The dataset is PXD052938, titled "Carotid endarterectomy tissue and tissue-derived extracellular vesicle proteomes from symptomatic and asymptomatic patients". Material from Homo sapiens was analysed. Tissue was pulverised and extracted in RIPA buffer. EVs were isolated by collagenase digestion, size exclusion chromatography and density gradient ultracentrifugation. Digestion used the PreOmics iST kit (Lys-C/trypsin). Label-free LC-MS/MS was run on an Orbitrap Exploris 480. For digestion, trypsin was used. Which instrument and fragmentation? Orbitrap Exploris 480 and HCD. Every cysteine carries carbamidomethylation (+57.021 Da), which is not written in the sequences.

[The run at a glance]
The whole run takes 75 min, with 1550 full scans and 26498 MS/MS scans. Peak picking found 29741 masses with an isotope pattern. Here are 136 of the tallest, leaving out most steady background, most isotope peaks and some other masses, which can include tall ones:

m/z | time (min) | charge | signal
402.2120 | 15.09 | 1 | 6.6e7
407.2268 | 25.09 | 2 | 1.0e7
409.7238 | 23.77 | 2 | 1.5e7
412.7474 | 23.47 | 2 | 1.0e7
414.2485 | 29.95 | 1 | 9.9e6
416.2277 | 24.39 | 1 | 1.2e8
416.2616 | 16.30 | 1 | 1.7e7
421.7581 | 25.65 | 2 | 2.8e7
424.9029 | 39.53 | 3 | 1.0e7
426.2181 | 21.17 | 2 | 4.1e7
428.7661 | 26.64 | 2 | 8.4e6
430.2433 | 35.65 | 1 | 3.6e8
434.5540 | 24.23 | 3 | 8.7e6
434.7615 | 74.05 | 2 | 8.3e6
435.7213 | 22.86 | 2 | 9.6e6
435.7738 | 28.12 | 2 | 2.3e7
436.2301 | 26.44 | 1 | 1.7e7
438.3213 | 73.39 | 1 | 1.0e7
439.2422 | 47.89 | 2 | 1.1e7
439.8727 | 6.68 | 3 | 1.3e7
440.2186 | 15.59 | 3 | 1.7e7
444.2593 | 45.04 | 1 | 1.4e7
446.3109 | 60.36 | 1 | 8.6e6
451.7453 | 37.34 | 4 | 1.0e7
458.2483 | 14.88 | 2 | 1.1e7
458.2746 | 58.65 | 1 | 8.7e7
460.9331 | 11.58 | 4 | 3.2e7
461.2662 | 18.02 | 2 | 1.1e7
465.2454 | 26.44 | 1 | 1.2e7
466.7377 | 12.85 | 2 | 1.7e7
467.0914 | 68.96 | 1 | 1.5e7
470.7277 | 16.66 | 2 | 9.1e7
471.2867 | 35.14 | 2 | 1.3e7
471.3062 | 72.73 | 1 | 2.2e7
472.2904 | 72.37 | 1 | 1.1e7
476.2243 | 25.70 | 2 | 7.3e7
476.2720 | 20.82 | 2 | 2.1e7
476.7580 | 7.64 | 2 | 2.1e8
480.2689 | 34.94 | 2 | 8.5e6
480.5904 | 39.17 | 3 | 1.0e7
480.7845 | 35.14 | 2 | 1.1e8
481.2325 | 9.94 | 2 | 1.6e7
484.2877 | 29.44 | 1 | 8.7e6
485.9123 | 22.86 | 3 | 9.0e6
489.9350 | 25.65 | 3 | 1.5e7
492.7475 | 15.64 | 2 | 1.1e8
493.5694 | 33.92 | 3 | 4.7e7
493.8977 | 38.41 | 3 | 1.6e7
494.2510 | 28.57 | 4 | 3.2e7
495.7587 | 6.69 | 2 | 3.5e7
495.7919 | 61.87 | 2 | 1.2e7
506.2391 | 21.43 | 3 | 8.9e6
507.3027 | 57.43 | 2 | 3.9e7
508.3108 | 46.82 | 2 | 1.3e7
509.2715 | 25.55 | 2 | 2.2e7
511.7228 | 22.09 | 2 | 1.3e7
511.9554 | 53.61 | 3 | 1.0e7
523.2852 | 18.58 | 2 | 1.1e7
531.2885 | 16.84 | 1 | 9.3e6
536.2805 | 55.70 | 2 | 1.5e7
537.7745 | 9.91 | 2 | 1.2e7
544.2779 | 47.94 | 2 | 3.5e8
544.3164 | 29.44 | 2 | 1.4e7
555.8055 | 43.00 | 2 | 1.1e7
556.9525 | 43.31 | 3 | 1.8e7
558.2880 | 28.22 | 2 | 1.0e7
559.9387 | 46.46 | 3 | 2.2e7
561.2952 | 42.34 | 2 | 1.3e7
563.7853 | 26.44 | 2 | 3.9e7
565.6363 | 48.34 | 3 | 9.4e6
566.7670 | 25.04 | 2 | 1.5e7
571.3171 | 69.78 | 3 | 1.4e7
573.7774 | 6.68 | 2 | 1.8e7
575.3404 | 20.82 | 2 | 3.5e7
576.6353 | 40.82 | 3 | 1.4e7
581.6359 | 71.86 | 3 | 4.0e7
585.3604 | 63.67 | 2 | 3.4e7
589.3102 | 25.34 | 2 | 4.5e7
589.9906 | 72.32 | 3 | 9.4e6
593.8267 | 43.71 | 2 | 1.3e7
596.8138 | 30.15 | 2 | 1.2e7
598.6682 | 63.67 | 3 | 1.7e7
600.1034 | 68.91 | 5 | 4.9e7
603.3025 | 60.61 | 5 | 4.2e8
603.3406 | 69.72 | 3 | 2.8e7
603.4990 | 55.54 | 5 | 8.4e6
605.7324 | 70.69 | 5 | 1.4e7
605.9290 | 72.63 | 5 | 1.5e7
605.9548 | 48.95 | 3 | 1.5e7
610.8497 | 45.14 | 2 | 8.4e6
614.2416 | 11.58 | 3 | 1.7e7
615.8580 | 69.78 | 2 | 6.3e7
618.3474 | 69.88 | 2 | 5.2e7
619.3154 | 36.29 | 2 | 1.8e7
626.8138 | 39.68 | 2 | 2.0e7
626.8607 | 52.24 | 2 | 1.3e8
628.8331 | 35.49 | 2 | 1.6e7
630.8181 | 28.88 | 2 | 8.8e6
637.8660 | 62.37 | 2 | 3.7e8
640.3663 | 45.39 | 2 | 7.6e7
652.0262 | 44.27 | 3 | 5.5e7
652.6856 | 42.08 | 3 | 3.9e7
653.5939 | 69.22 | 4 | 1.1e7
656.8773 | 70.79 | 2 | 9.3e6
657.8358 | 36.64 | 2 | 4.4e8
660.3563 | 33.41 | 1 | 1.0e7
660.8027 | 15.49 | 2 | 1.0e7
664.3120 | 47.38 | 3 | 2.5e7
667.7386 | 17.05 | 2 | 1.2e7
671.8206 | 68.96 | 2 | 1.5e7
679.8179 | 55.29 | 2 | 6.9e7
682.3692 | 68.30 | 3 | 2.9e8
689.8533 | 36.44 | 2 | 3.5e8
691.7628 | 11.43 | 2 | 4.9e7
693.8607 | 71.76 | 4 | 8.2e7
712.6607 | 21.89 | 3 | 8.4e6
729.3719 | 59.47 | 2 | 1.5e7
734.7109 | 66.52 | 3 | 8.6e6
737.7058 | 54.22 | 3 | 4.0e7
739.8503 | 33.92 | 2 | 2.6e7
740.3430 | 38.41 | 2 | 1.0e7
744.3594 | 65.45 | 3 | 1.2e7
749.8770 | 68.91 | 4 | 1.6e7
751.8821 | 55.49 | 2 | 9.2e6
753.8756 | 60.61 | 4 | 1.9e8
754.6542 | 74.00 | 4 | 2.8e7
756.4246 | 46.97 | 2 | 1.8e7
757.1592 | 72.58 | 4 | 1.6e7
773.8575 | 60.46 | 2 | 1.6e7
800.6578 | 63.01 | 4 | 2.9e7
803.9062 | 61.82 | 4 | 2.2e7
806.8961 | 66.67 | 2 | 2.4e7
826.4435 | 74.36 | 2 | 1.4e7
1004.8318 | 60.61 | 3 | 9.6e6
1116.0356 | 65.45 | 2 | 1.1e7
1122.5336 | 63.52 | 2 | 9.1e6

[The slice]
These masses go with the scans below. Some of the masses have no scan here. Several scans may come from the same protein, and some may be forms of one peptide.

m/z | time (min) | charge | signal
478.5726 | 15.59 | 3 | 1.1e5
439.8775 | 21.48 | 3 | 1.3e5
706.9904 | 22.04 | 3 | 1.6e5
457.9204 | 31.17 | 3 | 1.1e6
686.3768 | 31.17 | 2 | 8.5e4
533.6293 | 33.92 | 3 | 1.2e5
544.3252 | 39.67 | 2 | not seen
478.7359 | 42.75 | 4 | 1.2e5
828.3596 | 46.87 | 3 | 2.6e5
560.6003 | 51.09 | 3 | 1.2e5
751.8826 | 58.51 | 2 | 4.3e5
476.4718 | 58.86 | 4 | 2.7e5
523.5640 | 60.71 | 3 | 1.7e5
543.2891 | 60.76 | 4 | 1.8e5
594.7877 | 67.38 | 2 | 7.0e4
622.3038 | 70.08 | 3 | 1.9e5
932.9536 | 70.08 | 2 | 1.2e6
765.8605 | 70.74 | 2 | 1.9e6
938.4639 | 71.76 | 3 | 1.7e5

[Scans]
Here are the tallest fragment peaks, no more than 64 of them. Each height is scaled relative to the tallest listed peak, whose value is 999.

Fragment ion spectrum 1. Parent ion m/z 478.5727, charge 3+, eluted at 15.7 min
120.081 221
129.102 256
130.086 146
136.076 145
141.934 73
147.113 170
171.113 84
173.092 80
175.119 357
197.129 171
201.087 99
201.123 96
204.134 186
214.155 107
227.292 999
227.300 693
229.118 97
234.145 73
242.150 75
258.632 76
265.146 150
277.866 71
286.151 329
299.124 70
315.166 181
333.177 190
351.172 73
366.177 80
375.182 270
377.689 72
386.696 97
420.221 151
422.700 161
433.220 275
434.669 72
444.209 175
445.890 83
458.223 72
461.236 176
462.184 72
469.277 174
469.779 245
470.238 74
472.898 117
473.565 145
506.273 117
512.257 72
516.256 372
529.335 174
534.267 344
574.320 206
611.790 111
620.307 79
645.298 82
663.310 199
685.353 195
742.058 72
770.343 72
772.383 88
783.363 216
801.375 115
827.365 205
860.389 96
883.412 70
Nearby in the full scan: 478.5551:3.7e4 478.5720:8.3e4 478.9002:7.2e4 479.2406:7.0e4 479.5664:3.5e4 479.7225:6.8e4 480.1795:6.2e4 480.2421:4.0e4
Peaks accounted for: no assignments
ID: no confident match

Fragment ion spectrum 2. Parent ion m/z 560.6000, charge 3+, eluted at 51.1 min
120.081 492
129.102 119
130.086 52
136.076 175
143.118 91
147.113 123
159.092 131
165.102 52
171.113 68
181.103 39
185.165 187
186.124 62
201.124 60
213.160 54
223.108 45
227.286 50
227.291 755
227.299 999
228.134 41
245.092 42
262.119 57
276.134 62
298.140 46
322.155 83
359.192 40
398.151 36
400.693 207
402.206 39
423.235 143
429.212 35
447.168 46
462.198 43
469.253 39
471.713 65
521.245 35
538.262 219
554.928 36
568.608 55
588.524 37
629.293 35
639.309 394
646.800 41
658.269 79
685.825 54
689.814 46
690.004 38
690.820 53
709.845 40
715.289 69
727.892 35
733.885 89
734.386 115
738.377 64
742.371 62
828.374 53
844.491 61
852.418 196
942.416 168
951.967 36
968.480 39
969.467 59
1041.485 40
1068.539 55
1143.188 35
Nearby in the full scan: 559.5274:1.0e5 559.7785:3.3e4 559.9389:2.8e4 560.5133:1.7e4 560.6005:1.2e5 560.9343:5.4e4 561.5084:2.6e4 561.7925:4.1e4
Peaks accounted for: no assignments
ID: no peptide assigned

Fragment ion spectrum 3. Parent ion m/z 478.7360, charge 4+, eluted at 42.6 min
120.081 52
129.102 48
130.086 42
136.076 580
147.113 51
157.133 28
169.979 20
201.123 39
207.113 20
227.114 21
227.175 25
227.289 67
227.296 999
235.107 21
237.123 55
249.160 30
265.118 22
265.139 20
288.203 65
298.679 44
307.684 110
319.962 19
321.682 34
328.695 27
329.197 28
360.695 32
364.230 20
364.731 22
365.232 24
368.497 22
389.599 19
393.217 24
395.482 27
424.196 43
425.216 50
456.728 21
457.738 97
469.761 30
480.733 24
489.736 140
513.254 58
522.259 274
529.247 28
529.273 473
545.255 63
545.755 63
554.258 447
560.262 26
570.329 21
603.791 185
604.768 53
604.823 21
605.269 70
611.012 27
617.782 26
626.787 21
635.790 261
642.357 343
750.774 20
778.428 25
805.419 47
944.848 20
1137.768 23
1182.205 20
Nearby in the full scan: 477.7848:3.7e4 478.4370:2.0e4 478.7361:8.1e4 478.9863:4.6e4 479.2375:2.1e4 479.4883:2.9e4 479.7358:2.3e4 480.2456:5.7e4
Peaks accounted for: 288.203 (y2) | 360.695 (y5^2) | 425.216 (y6^2) | 489.736 (y7^2) | 554.258 (y8^2) | 635.790 (y9^2) | 424.196 (y9^3) | 529.273 (b5) | 265.139 (b5^2) | 642.357 (b6) | 321.682 (b6^2) | 805.419 (b7) | 328.695 (y5-64^2) | 393.217 (y6-64^2) | 457.738 (y7-64^2) | 480.733 (y7-18^2) | 522.259 (y8-64^2) | 545.255 (y8-18^2) | 603.791 (y9-64^2) | 626.787 (y9-18^2) | 227.114 (b2-17) | 136.076 (imm(Y)) | 545.755 (y8-18^2 13C)
ID: SRLGDLYEEEM[Oxidation]RELR (99%)
From: Vimentin (VIM, P08670)

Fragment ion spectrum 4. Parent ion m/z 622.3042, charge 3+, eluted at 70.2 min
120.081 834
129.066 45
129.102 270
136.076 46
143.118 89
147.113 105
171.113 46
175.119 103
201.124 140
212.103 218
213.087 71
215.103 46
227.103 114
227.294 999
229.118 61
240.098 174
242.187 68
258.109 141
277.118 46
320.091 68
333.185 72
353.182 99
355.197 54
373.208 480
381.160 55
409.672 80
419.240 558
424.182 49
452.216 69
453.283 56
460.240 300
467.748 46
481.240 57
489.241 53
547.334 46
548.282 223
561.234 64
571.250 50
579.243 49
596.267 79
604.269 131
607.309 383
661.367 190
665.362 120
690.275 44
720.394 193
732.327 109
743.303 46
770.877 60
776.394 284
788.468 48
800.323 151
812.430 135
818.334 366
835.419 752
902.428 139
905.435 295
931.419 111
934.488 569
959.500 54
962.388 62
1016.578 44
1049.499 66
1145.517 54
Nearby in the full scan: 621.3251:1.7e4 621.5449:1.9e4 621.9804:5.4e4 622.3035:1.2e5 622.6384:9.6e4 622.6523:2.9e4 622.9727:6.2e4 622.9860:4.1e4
Peaks accounted for: 147.113 (y1) | 373.208 (y3) | 460.240 (y4) | 607.309 (y5) | 720.394 (y6) | 835.419 (y7) | 934.488 (y8) | 467.748 (y8^2) | 258.109 (b2) | 818.334 (b7) | 931.419 (b8) | 1145.517 (b10) | 129.102 (y1-18) | 355.197 (y3-18) | 240.098 (b2-18) | 353.182 (b3-18) | 481.240 (b4-18) | 596.267 (b5-18) | 743.303 (b6-18) | 800.323 (b7-18) | 143.118 (internal GL-28) | 171.113 (internal GL) | 201.124 (internal DL-28) | 215.103 (internal VD) | 227.103 (internal PE) | 229.118 (internal DL) | 320.091 (internal DM[Oxidation]G) | 120.081 (imm(F))
ID: EQLQDM[Oxidation]GLVDLFSPEK (99%)
From: Antithrombin-III (SERPINC1, P01008)

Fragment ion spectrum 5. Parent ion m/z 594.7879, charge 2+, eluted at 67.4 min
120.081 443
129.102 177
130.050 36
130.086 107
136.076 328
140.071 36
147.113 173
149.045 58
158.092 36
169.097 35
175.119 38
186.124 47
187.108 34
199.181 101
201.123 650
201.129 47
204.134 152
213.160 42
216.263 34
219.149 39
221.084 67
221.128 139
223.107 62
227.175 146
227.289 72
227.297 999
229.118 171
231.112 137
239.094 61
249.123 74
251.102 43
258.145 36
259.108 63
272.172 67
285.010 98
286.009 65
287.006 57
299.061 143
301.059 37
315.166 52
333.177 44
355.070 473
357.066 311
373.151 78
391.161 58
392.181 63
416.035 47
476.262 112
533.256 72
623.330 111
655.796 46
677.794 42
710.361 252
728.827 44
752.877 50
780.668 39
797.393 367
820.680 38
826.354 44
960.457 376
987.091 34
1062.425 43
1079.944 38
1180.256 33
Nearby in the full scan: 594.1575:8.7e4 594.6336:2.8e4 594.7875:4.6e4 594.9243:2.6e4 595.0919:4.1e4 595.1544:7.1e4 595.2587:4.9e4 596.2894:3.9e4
Peaks accounted for: 175.119 (y1) | 272.172 (y2) | 476.262 (y4) | 623.330 (y5) | 710.361 (y6) | 797.393 (y7) | 960.457 (y8) | 229.118 (b2) | 392.181 (b3) | 158.092 (y1-17) | 201.123 (a2) | 120.081 (imm(F)) | 136.076 (imm(Y))
ID: DIYSSFGFPR (99%)
From: Interstitial collagenase (MMP1, P03956)

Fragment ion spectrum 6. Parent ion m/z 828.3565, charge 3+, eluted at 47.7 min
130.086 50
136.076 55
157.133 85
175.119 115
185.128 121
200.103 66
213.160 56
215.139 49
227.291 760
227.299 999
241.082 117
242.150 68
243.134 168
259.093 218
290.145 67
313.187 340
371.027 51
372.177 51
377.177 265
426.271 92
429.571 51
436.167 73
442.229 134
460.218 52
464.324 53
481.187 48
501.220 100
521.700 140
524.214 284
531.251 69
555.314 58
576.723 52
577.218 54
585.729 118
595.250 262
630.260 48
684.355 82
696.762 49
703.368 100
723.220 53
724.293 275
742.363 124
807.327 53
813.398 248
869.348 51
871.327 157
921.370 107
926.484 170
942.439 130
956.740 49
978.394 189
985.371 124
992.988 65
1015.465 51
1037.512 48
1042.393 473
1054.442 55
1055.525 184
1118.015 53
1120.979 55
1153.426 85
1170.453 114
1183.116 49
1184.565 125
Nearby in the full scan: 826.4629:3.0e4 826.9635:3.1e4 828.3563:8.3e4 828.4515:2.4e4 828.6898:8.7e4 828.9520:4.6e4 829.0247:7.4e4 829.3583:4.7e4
Peaks accounted for: 175.119 (y1) | 290.145 (y2) | 377.177 (y3) | 524.214 (y4) | 595.250 (y5) | 724.293 (y6) | 871.327 (y7) | 436.167 (y7^2) | 985.371 (y8) | 1042.393 (y9) | 521.700 (y9^2) | 1170.453 (y10) | 585.729 (y10^2) | 185.128 (b2) | 313.187 (b3) | 426.271 (b4) | 555.314 (b5) | 684.355 (b6) | 813.398 (b7) | 926.484 (b8) | 1055.525 (b9) | 1184.565 (b10) | 460.218 (y4-64) | 531.251 (y5-64) | 807.327 (y7-64) | 921.370 (y8-64) | 978.394 (y9-64) | 1153.426 (y10-17) | 576.723 (y10-18^2) | 577.218 (y10-17^2) | 1037.512 (b9-18) | 157.133 (a2) | 200.103 (internal AQ) | 215.139 (internal LE-28) | 241.082 (internal EE-18) | 242.150 (internal QL) | 243.134 (internal LE) | 259.093 (internal EE) | 372.177 (internal LEE) | 442.229 (internal AQLE) | 501.220 (internal LEEE)
ID: IAQLEEELEEEQGNM[Oxidation]EAM[Oxidation]SDR (99%)
From: Myosin-11 (MYH11, P35749)

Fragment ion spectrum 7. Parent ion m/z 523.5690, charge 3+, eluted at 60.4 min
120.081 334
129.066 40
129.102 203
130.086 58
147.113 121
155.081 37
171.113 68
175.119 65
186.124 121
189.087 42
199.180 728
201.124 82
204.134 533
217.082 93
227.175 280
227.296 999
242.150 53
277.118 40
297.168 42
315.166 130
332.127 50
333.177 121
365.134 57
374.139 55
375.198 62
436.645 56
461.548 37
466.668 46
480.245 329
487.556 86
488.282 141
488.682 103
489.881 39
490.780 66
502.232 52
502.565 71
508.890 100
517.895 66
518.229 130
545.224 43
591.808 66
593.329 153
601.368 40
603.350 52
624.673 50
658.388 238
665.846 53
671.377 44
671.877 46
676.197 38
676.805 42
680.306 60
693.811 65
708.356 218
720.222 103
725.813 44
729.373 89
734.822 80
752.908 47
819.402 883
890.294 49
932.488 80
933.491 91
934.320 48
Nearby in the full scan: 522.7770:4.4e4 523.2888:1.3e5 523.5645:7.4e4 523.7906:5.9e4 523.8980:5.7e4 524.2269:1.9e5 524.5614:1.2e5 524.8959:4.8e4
Peaks accounted for: 147.113 (y1) | 204.134 (y2) | 333.177 (y3) | 480.245 (y4) | 593.329 (y5) | 297.168 (y5^2) | 676.805 (y11^2) | 217.082 (b2) | 129.102 (y1-18) | 130.086 (y1-17) | 186.124 (y2-18) | 315.166 (y3-18) | 725.813 (y12-17^2) | 189.087 (a2) | 502.232 (prec-64^3) | 517.895 (prec-17^3) | 120.081 (imm(F)) | 502.565 (prec-64^3 13C)
ID: TDM[Oxidation]FQTVDLFEGK and a sodium ion in place of a proton (+21.982 Da), position not fixed by the fragments (90%)
From: Transgelin (TAGLN, Q01995)

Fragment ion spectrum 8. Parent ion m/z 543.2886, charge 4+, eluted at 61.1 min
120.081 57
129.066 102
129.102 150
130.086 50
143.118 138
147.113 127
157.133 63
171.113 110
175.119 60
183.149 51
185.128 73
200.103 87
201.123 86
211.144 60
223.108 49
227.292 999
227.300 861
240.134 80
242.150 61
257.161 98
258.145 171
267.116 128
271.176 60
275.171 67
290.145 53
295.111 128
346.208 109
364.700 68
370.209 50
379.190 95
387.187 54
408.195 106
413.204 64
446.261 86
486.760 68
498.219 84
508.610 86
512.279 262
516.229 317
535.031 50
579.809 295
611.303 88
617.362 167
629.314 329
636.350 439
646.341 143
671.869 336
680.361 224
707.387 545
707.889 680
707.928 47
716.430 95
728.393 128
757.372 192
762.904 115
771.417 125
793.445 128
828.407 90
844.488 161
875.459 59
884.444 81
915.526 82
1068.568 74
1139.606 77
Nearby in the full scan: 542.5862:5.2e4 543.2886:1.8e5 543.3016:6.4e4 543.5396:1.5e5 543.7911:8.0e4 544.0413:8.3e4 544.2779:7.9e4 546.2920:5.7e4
Peaks accounted for: 147.113 (y1) | 275.171 (y2) | 346.208 (y3) | 579.809 (y10^2) | 636.350 (y11^2) | 671.869 (y12^2) | 707.387 (y13^2) | 771.417 (y14^2) | 258.145 (b2) | 387.187 (b3) | 516.229 (b4) | 629.314 (b5) | 757.372 (b6) | 379.190 (b6^2) | 828.407 (b7) | 129.102 (y1-18) | 130.086 (y1-17) | 257.161 (y2-18) | 762.904 (y14-17^2) | 240.134 (b2-18) | 498.219 (b4-18) | 611.303 (b5-18) | 707.889 (y13^2 13C)
ID: KEEELQAALARLDDEIAQK (99%)
From: Myosin-11 (MYH11, P35749)
Probable co-eluting peptide: GLAGAVSELLR (2+), giving 171.113 (b2) | 175.119 (y1) | 242.150 (b3) | 370.209 (b5) | 617.362 (y5) | 716.430 (y6) | 844.488 (y8) | 915.526 (y9)

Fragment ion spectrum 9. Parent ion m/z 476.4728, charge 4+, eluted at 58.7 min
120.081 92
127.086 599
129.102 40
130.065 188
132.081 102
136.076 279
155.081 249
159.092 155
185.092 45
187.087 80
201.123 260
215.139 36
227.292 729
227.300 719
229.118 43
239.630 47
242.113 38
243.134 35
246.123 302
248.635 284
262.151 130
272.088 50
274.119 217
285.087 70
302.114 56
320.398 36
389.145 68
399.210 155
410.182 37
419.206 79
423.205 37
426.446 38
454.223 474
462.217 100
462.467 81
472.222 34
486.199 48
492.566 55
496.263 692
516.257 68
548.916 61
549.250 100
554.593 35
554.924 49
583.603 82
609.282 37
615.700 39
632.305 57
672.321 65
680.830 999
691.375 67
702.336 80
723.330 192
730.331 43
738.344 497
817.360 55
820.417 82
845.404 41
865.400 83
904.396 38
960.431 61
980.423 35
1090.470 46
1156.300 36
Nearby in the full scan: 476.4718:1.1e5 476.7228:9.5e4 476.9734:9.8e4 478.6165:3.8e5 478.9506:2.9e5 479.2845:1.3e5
Peaks accounted for: 262.151 (y2) | 399.210 (y3) | 496.263 (y4) | 248.635 (y4^2) | 845.404 (y6) | 423.205 (y6^2) | 960.431 (y7) | 632.305 (y9^2) | 680.830 (y10^2) | 454.223 (y10^3) | 738.344 (y11^2) | 492.566 (y11^3) | 554.593 (y12^3) | 583.603 (y13^3) | 462.217 (y14^4) | 155.081 (b2) | 242.113 (b3) | 472.222 (b8^2) | 239.630 (y4-18^2) | 672.321 (y10-17^2) | 410.182 (b4-18) | 127.086 (a2) | 185.092 (internal PS) | 246.123 (internal SW-28) | 274.119 (internal SW) | 302.114 (internal WD) | 389.145 (internal SWD) | 419.206 (internal FRD) | 486.199 (internal PSWD) | 516.257 (internal DPFR) | 702.336 (internal PFRDW) | 865.400 (internal PFRDWY) | 120.081 (imm(F)) | 136.076 (imm(Y)) | 159.092 (imm(W)) | 462.467 (y14^4 13C) | 554.924 (y12^3 13C)
ID: GPSWDPFRDWYPHSR (99%)
From: Heat shock protein beta-1 (HSPB1, P04792)

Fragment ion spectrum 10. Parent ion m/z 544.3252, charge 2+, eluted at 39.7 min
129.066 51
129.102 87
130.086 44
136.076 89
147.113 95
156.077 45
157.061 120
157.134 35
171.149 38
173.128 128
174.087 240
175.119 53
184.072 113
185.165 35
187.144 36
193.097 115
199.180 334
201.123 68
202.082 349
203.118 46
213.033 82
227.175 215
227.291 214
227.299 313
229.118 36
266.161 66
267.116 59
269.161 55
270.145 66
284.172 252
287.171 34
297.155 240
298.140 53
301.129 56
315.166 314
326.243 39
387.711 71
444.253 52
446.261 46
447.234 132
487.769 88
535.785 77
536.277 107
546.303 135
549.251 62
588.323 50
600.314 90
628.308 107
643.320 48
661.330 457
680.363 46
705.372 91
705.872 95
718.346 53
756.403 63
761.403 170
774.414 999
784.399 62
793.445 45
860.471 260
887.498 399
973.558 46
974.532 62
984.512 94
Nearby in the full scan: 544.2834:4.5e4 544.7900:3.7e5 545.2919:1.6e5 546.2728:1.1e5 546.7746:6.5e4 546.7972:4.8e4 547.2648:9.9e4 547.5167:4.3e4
Peaks accounted for: no assignments
ID: unidentified

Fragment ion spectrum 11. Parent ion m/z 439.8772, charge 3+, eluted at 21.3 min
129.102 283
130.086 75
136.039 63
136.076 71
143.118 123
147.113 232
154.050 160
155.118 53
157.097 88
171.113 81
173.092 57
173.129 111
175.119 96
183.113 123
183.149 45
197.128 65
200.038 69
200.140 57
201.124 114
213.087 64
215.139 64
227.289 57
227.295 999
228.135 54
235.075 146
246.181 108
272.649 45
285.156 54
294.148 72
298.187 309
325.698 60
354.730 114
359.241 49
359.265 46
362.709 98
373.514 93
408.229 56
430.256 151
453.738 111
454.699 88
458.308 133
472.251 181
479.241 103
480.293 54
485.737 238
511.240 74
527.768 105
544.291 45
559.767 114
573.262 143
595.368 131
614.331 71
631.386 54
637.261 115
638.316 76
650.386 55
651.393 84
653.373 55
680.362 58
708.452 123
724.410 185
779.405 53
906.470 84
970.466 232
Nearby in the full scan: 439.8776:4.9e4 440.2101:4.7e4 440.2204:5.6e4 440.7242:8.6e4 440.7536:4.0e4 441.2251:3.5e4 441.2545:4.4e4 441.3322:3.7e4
Peaks accounted for: 147.113 (y1) | 294.148 (y2) | 544.291 (y4) | 272.649 (y4^2) | 970.466 (y8) | 485.737 (y8^2) | 201.124 (b2) | 129.102 (y1-18) | 130.086 (y1-17) | 480.293 (y4-64) | 906.470 (y8-64) | 453.738 (y8-64^2) | 183.113 (b2-18) | 173.129 (a2)
ID: ISM[Oxidation]PDVDLHM[Oxidation]K (99%)
From: Neuroblast differentiation-associated protein AHNAK (AHNAK, Q09666)

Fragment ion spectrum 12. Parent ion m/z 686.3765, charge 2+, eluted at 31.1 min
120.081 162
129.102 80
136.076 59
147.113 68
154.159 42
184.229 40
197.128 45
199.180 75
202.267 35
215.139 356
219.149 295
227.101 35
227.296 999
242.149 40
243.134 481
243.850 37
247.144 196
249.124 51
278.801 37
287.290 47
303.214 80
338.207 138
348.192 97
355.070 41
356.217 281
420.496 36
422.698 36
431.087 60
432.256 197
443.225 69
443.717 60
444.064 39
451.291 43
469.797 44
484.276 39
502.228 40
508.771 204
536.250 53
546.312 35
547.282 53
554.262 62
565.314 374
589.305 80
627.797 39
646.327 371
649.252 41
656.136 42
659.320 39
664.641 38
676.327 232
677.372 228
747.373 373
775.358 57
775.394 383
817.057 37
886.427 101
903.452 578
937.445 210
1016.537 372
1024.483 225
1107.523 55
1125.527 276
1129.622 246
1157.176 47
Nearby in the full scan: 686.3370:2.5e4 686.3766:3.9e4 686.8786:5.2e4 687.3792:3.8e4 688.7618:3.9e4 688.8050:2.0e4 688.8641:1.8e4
Peaks accounted for: 147.113 (y1) | 303.214 (y2) | 432.256 (y3) | 547.282 (y4) | 676.327 (y5) | 775.394 (y6) | 903.452 (y7) | 1016.537 (y8) | 508.771 (y8^2) | 1129.622 (y9) | 565.314 (y9^2) | 243.134 (b2) | 356.217 (b3) | 129.102 (y1-18) | 886.427 (y7-17) | 443.225 (y7-18^2) | 443.717 (y7-17^2) | 338.207 (b3-18) | 451.291 (b4-18) | 215.139 (a2) | 677.372 (prec-18^2) | 242.149 (internal LQ)
ID: EILLQVEDERK (99%)
From: Myosin-11 (MYH11, P35749)

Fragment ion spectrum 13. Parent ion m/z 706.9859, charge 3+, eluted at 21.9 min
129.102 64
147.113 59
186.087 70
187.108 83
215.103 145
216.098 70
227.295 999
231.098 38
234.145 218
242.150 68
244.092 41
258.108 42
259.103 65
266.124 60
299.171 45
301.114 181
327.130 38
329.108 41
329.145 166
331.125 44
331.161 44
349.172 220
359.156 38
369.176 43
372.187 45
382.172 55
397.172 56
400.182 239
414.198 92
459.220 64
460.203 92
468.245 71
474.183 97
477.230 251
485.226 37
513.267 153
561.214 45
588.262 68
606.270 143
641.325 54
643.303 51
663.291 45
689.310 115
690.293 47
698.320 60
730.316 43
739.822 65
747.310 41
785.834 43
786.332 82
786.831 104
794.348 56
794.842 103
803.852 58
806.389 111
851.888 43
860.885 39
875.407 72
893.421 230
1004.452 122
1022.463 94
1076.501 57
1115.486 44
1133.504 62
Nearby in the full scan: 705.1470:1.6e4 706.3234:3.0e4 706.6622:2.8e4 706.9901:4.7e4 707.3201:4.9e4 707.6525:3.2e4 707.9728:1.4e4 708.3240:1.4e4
Peaks accounted for: 147.113 (y1) | 234.145 (y2) | 349.172 (y3) | 477.230 (y4) | 606.270 (y5) | 806.389 (y7) | 893.421 (y8) | 1022.463 (y9) | 1133.504 (y10) | 739.822 (y14^2) | 803.852 (y15^2) | 215.103 (b2) | 329.145 (b3) | 400.182 (b4) | 513.267 (b5) | 641.325 (b6) | 129.102 (y1-18) | 331.161 (y3-18) | 459.220 (y4-18) | 460.203 (y4-17) | 588.262 (y5-18) | 689.310 (y6-18) | 690.293 (y6-17) | 875.407 (y8-18) | 1004.452 (y9-18) | 1115.486 (y10-18) | 794.842 (y15-18^2) | 382.172 (b4-18) | 187.108 (a2) | 372.187 (a4) | 186.087 (internal NA) | 216.098 (internal QS) | 231.098 (internal TE) | 242.150 (internal LQ) | 244.092 (internal QD) | 258.108 (internal EQ) | 259.103 (internal SGN) | 299.171 (internal NAL) | 301.114 (internal DNA) | 331.125 (internal QDS) | 359.156 (internal TEQ) | 414.198 (internal DNAL) | 474.183 (internal TEQD)
ID: VDNALQSGNSQ[Ammonia-loss]ESVTEQDSK (60%); alternatively VDNALQSGN[Ammonia-loss]SQESVTEQDSK (15%)
From: Immunoglobulin kappa light chain (P0DOX7) (or a close relative), if the peptide is right

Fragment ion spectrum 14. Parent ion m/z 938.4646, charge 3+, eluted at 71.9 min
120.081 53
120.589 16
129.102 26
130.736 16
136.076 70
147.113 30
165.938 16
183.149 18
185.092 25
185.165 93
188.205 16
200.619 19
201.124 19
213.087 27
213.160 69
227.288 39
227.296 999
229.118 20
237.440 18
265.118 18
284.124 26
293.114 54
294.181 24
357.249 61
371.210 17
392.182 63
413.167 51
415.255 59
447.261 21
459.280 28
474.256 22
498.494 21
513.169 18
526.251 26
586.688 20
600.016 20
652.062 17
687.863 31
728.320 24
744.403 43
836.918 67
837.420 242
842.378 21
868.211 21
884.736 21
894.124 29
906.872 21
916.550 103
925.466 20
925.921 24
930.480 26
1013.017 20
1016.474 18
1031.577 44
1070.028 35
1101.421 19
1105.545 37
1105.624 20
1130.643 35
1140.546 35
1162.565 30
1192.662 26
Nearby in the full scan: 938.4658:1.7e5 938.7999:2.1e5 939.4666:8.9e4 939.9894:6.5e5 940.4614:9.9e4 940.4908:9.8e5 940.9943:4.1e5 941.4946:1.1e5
Peaks accounted for: 147.113 (y1) | 357.249 (y3) | 916.550 (y8) | 1031.577 (y9) | 1130.643 (y10) | 744.403 (y13^2) | 1070.028 (y19^2) | 1105.545 (y20^2) | 1162.565 (y21^2) | 213.160 (b2) | 129.102 (y1-18) | 294.181 (y5-18^2) | 185.165 (a2) | 120.081 (imm(F)) | 136.076 (imm(Y))
ID: IVYNNADGTEINEVEVDPITTFPLK plus a sodium ion in place of a proton (+21.982 Da), site not determined (40%)
From: Collagen alpha-1(XIV) chain (COL14A1, Q05707), if the peptide is right

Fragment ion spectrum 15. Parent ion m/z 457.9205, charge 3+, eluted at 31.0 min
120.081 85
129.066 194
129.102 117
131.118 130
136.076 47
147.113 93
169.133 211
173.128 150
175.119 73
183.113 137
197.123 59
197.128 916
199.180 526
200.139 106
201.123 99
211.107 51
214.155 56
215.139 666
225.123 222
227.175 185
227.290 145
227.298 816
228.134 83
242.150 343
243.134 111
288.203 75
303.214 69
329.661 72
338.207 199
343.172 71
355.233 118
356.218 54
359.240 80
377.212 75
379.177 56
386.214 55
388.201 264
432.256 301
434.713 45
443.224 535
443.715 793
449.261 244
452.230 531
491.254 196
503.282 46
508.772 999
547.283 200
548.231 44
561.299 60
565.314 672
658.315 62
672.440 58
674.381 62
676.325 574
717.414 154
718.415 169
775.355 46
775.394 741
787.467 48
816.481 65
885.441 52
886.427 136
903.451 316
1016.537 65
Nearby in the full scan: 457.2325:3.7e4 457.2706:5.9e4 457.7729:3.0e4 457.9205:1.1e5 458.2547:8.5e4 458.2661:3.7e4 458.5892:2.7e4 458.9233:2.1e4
The same neutral mass as scan 12, at another charge and at about the same time. Shared peaks include that scan's y3, y4, y5, y6, y7, y8, y8^2 and y9^2.
Peaks accounted for: 147.113 (y1) | 303.214 (y2) | 432.256 (y3) | 547.283 (y4) | 676.325 (y5) | 775.394 (y6) | 388.201 (y6^2) | 903.451 (y7) | 452.230 (y7^2) | 1016.537 (y8) | 508.772 (y8^2) | 565.314 (y9^2) | 377.212 (y9^3) | 243.134 (b2) | 356.218 (b3) | 129.102 (y1-18) | 658.315 (y5-18) | 329.661 (y5-18^2) | 885.441 (y7-18) | 886.427 (y7-17) | 443.224 (y7-18^2) | 443.715 (y7-17^2) | 225.123 (b2-18) | 338.207 (b3-18) | 215.139 (a2) | 199.180 (internal IL-28) | 200.139 (internal QV-28) | 214.155 (internal LQ-28) | 227.175 (internal IL) | 228.134 (internal QV) | 242.150 (internal LQ) | 355.233 (internal LLQ)
ID: EILLQVEDERK (99%)
From: Myosin-11 (MYH11, P35749)

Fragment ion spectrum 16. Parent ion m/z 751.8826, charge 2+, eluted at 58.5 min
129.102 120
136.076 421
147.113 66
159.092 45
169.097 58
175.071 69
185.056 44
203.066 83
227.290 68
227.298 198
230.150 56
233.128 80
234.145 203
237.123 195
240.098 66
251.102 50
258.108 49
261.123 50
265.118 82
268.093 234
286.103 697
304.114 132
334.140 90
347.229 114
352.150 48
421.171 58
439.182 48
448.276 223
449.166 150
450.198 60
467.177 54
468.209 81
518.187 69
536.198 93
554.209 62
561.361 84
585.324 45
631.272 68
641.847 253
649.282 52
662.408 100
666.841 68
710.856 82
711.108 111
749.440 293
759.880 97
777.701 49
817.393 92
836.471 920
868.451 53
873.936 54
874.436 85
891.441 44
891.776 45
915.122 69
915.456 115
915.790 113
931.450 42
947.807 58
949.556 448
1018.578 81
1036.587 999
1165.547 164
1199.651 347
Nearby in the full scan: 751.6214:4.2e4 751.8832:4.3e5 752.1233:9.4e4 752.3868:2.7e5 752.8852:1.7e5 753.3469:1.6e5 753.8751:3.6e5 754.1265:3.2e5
Peaks accounted for: 147.113 (y1) | 234.145 (y2) | 347.229 (y3) | 448.276 (y4) | 561.361 (y5) | 662.408 (y6) | 749.440 (y7) | 836.471 (y8) | 949.556 (y9) | 1036.587 (y10) | 1199.651 (y11) | 203.066 (b2) | 304.114 (b3) | 467.177 (b4) | 554.209 (b5) | 129.102 (y1-18) | 1018.578 (y10-18) | 641.847 (y12-18^2) | 185.056 (b2-18) | 286.103 (b3-18) | 449.166 (b4-18) | 536.198 (b5-18) | 649.282 (b6-18) | 175.071 (a2) | 439.182 (a4) | 237.123 (internal TY-28) | 251.102 (internal YS) | 265.118 (internal TY) | 334.140 (internal STY-18) | 352.150 (internal STY) | 136.076 (imm(Y))
ID: DSTYSLSSTLTLSK (99%)
From: Immunoglobulin kappa light chain (P0DOX7) (or a close relative)

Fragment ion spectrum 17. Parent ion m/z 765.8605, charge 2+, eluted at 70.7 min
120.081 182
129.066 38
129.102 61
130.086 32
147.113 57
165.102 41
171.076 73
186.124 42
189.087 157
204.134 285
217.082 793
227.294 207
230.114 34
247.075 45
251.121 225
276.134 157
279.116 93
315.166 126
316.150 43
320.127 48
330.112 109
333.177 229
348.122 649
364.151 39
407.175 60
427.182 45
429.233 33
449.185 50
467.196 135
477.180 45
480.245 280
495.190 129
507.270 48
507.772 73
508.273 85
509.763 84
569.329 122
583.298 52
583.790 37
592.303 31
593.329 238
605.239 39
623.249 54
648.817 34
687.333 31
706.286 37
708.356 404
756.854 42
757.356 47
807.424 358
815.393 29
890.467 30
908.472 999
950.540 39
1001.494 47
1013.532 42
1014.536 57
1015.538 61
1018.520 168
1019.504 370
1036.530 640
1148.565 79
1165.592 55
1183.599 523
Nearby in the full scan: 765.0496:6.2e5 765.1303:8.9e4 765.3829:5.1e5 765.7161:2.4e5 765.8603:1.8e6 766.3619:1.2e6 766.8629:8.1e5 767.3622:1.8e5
Against scan 7, the neutral mass is about 37.98 Da lighter. Shared peaks include scan 7's b2, y1, y2, y3, y4 and y5.
Peaks accounted for: 147.113 (y1) | 204.134 (y2) | 333.177 (y3) | 480.245 (y4) | 593.329 (y5) | 708.356 (y6) | 807.424 (y7) | 908.472 (y8) | 1036.530 (y9) | 1183.599 (y10) | 592.303 (y10^2) | 217.082 (b2) | 348.122 (b3) | 495.190 (b4) | 623.249 (b5) | 129.102 (y1-18) | 130.086 (y1-17) | 186.124 (y2-18) | 315.166 (y3-18) | 316.150 (y3-17) | 890.467 (y8-18) | 1018.520 (y9-18) | 1019.504 (y9-17) | 509.763 (y9-18^2) | 1165.592 (y10-18) | 583.298 (y10-18^2) | 583.790 (y10-17^2) | 648.817 (y11-18^2) | 330.112 (b3-18) | 477.180 (b4-18) | 605.239 (b5-18) | 706.286 (b6-18) | 189.087 (a2) | 320.127 (a3) | 467.196 (a4) | 756.854 (prec-18^2) | 230.114 (internal QT) | 247.075 (internal DM) | 251.121 (internal MF-28) | 276.134 (internal FQ) | 279.116 (internal MF) | 407.175 (internal MFQ) | 429.233 (internal TVDL) | 120.081 (imm(F)) | 757.356 (prec-18^2 13C)
ID: TDMFQTVDLFEGK (99%)
From: Transgelin (TAGLN, Q01995)

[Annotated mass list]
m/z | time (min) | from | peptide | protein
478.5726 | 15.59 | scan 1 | unassigned | -
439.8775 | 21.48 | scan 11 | ISM[Oxidation]PDVDLHM[Oxidation]K | AHNAK
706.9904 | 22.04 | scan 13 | VDNALQSGNSQ[Ammonia-loss]ESVTEQDSK (uncertain) | Immunoglobulin kappa light chain (P0DOX7) (or a close relative), if the peptide is right
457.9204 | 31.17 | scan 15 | EILLQVEDERK | MYH11
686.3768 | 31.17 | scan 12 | EILLQVEDERK | MYH11
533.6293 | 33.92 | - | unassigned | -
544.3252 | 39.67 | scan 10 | unassigned | -
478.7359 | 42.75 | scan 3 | SRLGDLYEEEM[Oxidation]RELR | VIM
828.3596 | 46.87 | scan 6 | IAQLEEELEEEQGNM[Oxidation]EAM[Oxidation]SDR | MYH11
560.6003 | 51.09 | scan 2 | unassigned | -
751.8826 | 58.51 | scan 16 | DSTYSLSSTLTLSK | Immunoglobulin kappa light chain (P0DOX7) (or a close relative)
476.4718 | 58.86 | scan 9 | GPSWDPFRDWYPHSR | HSPB1
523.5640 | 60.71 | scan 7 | TDM[Oxidation]FQTVDLFEGK plus a sodium ion in place of a proton (+21.982 Da), site not determined | TAGLN
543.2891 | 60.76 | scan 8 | KEEELQAALARLDDEIAQK | MYH11
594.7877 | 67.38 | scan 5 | DIYSSFGFPR | MMP1
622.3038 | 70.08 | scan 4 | EQLQDM[Oxidation]GLVDLFSPEK | SERPINC1
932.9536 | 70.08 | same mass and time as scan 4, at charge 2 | EQLQDM[Oxidation]GLVDLFSPEK | SERPINC1
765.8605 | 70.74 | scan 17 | TDMFQTVDLFEGK | TAGLN
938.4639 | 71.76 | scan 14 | IVYNNADGTEINEVEVDPITTFPLK with a sodium ion in place of a proton (+21.982 Da); the site is not settled (only a guess) | COL14A1, if the peptide is right

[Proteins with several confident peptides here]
- Scans 6, 8, 12 and 15: 3 peptides of Myosin-11 (MYH11, P35749). These scans cover residues 1088-1106, 1738-1758 and 1853-1863 of its 1972 residues.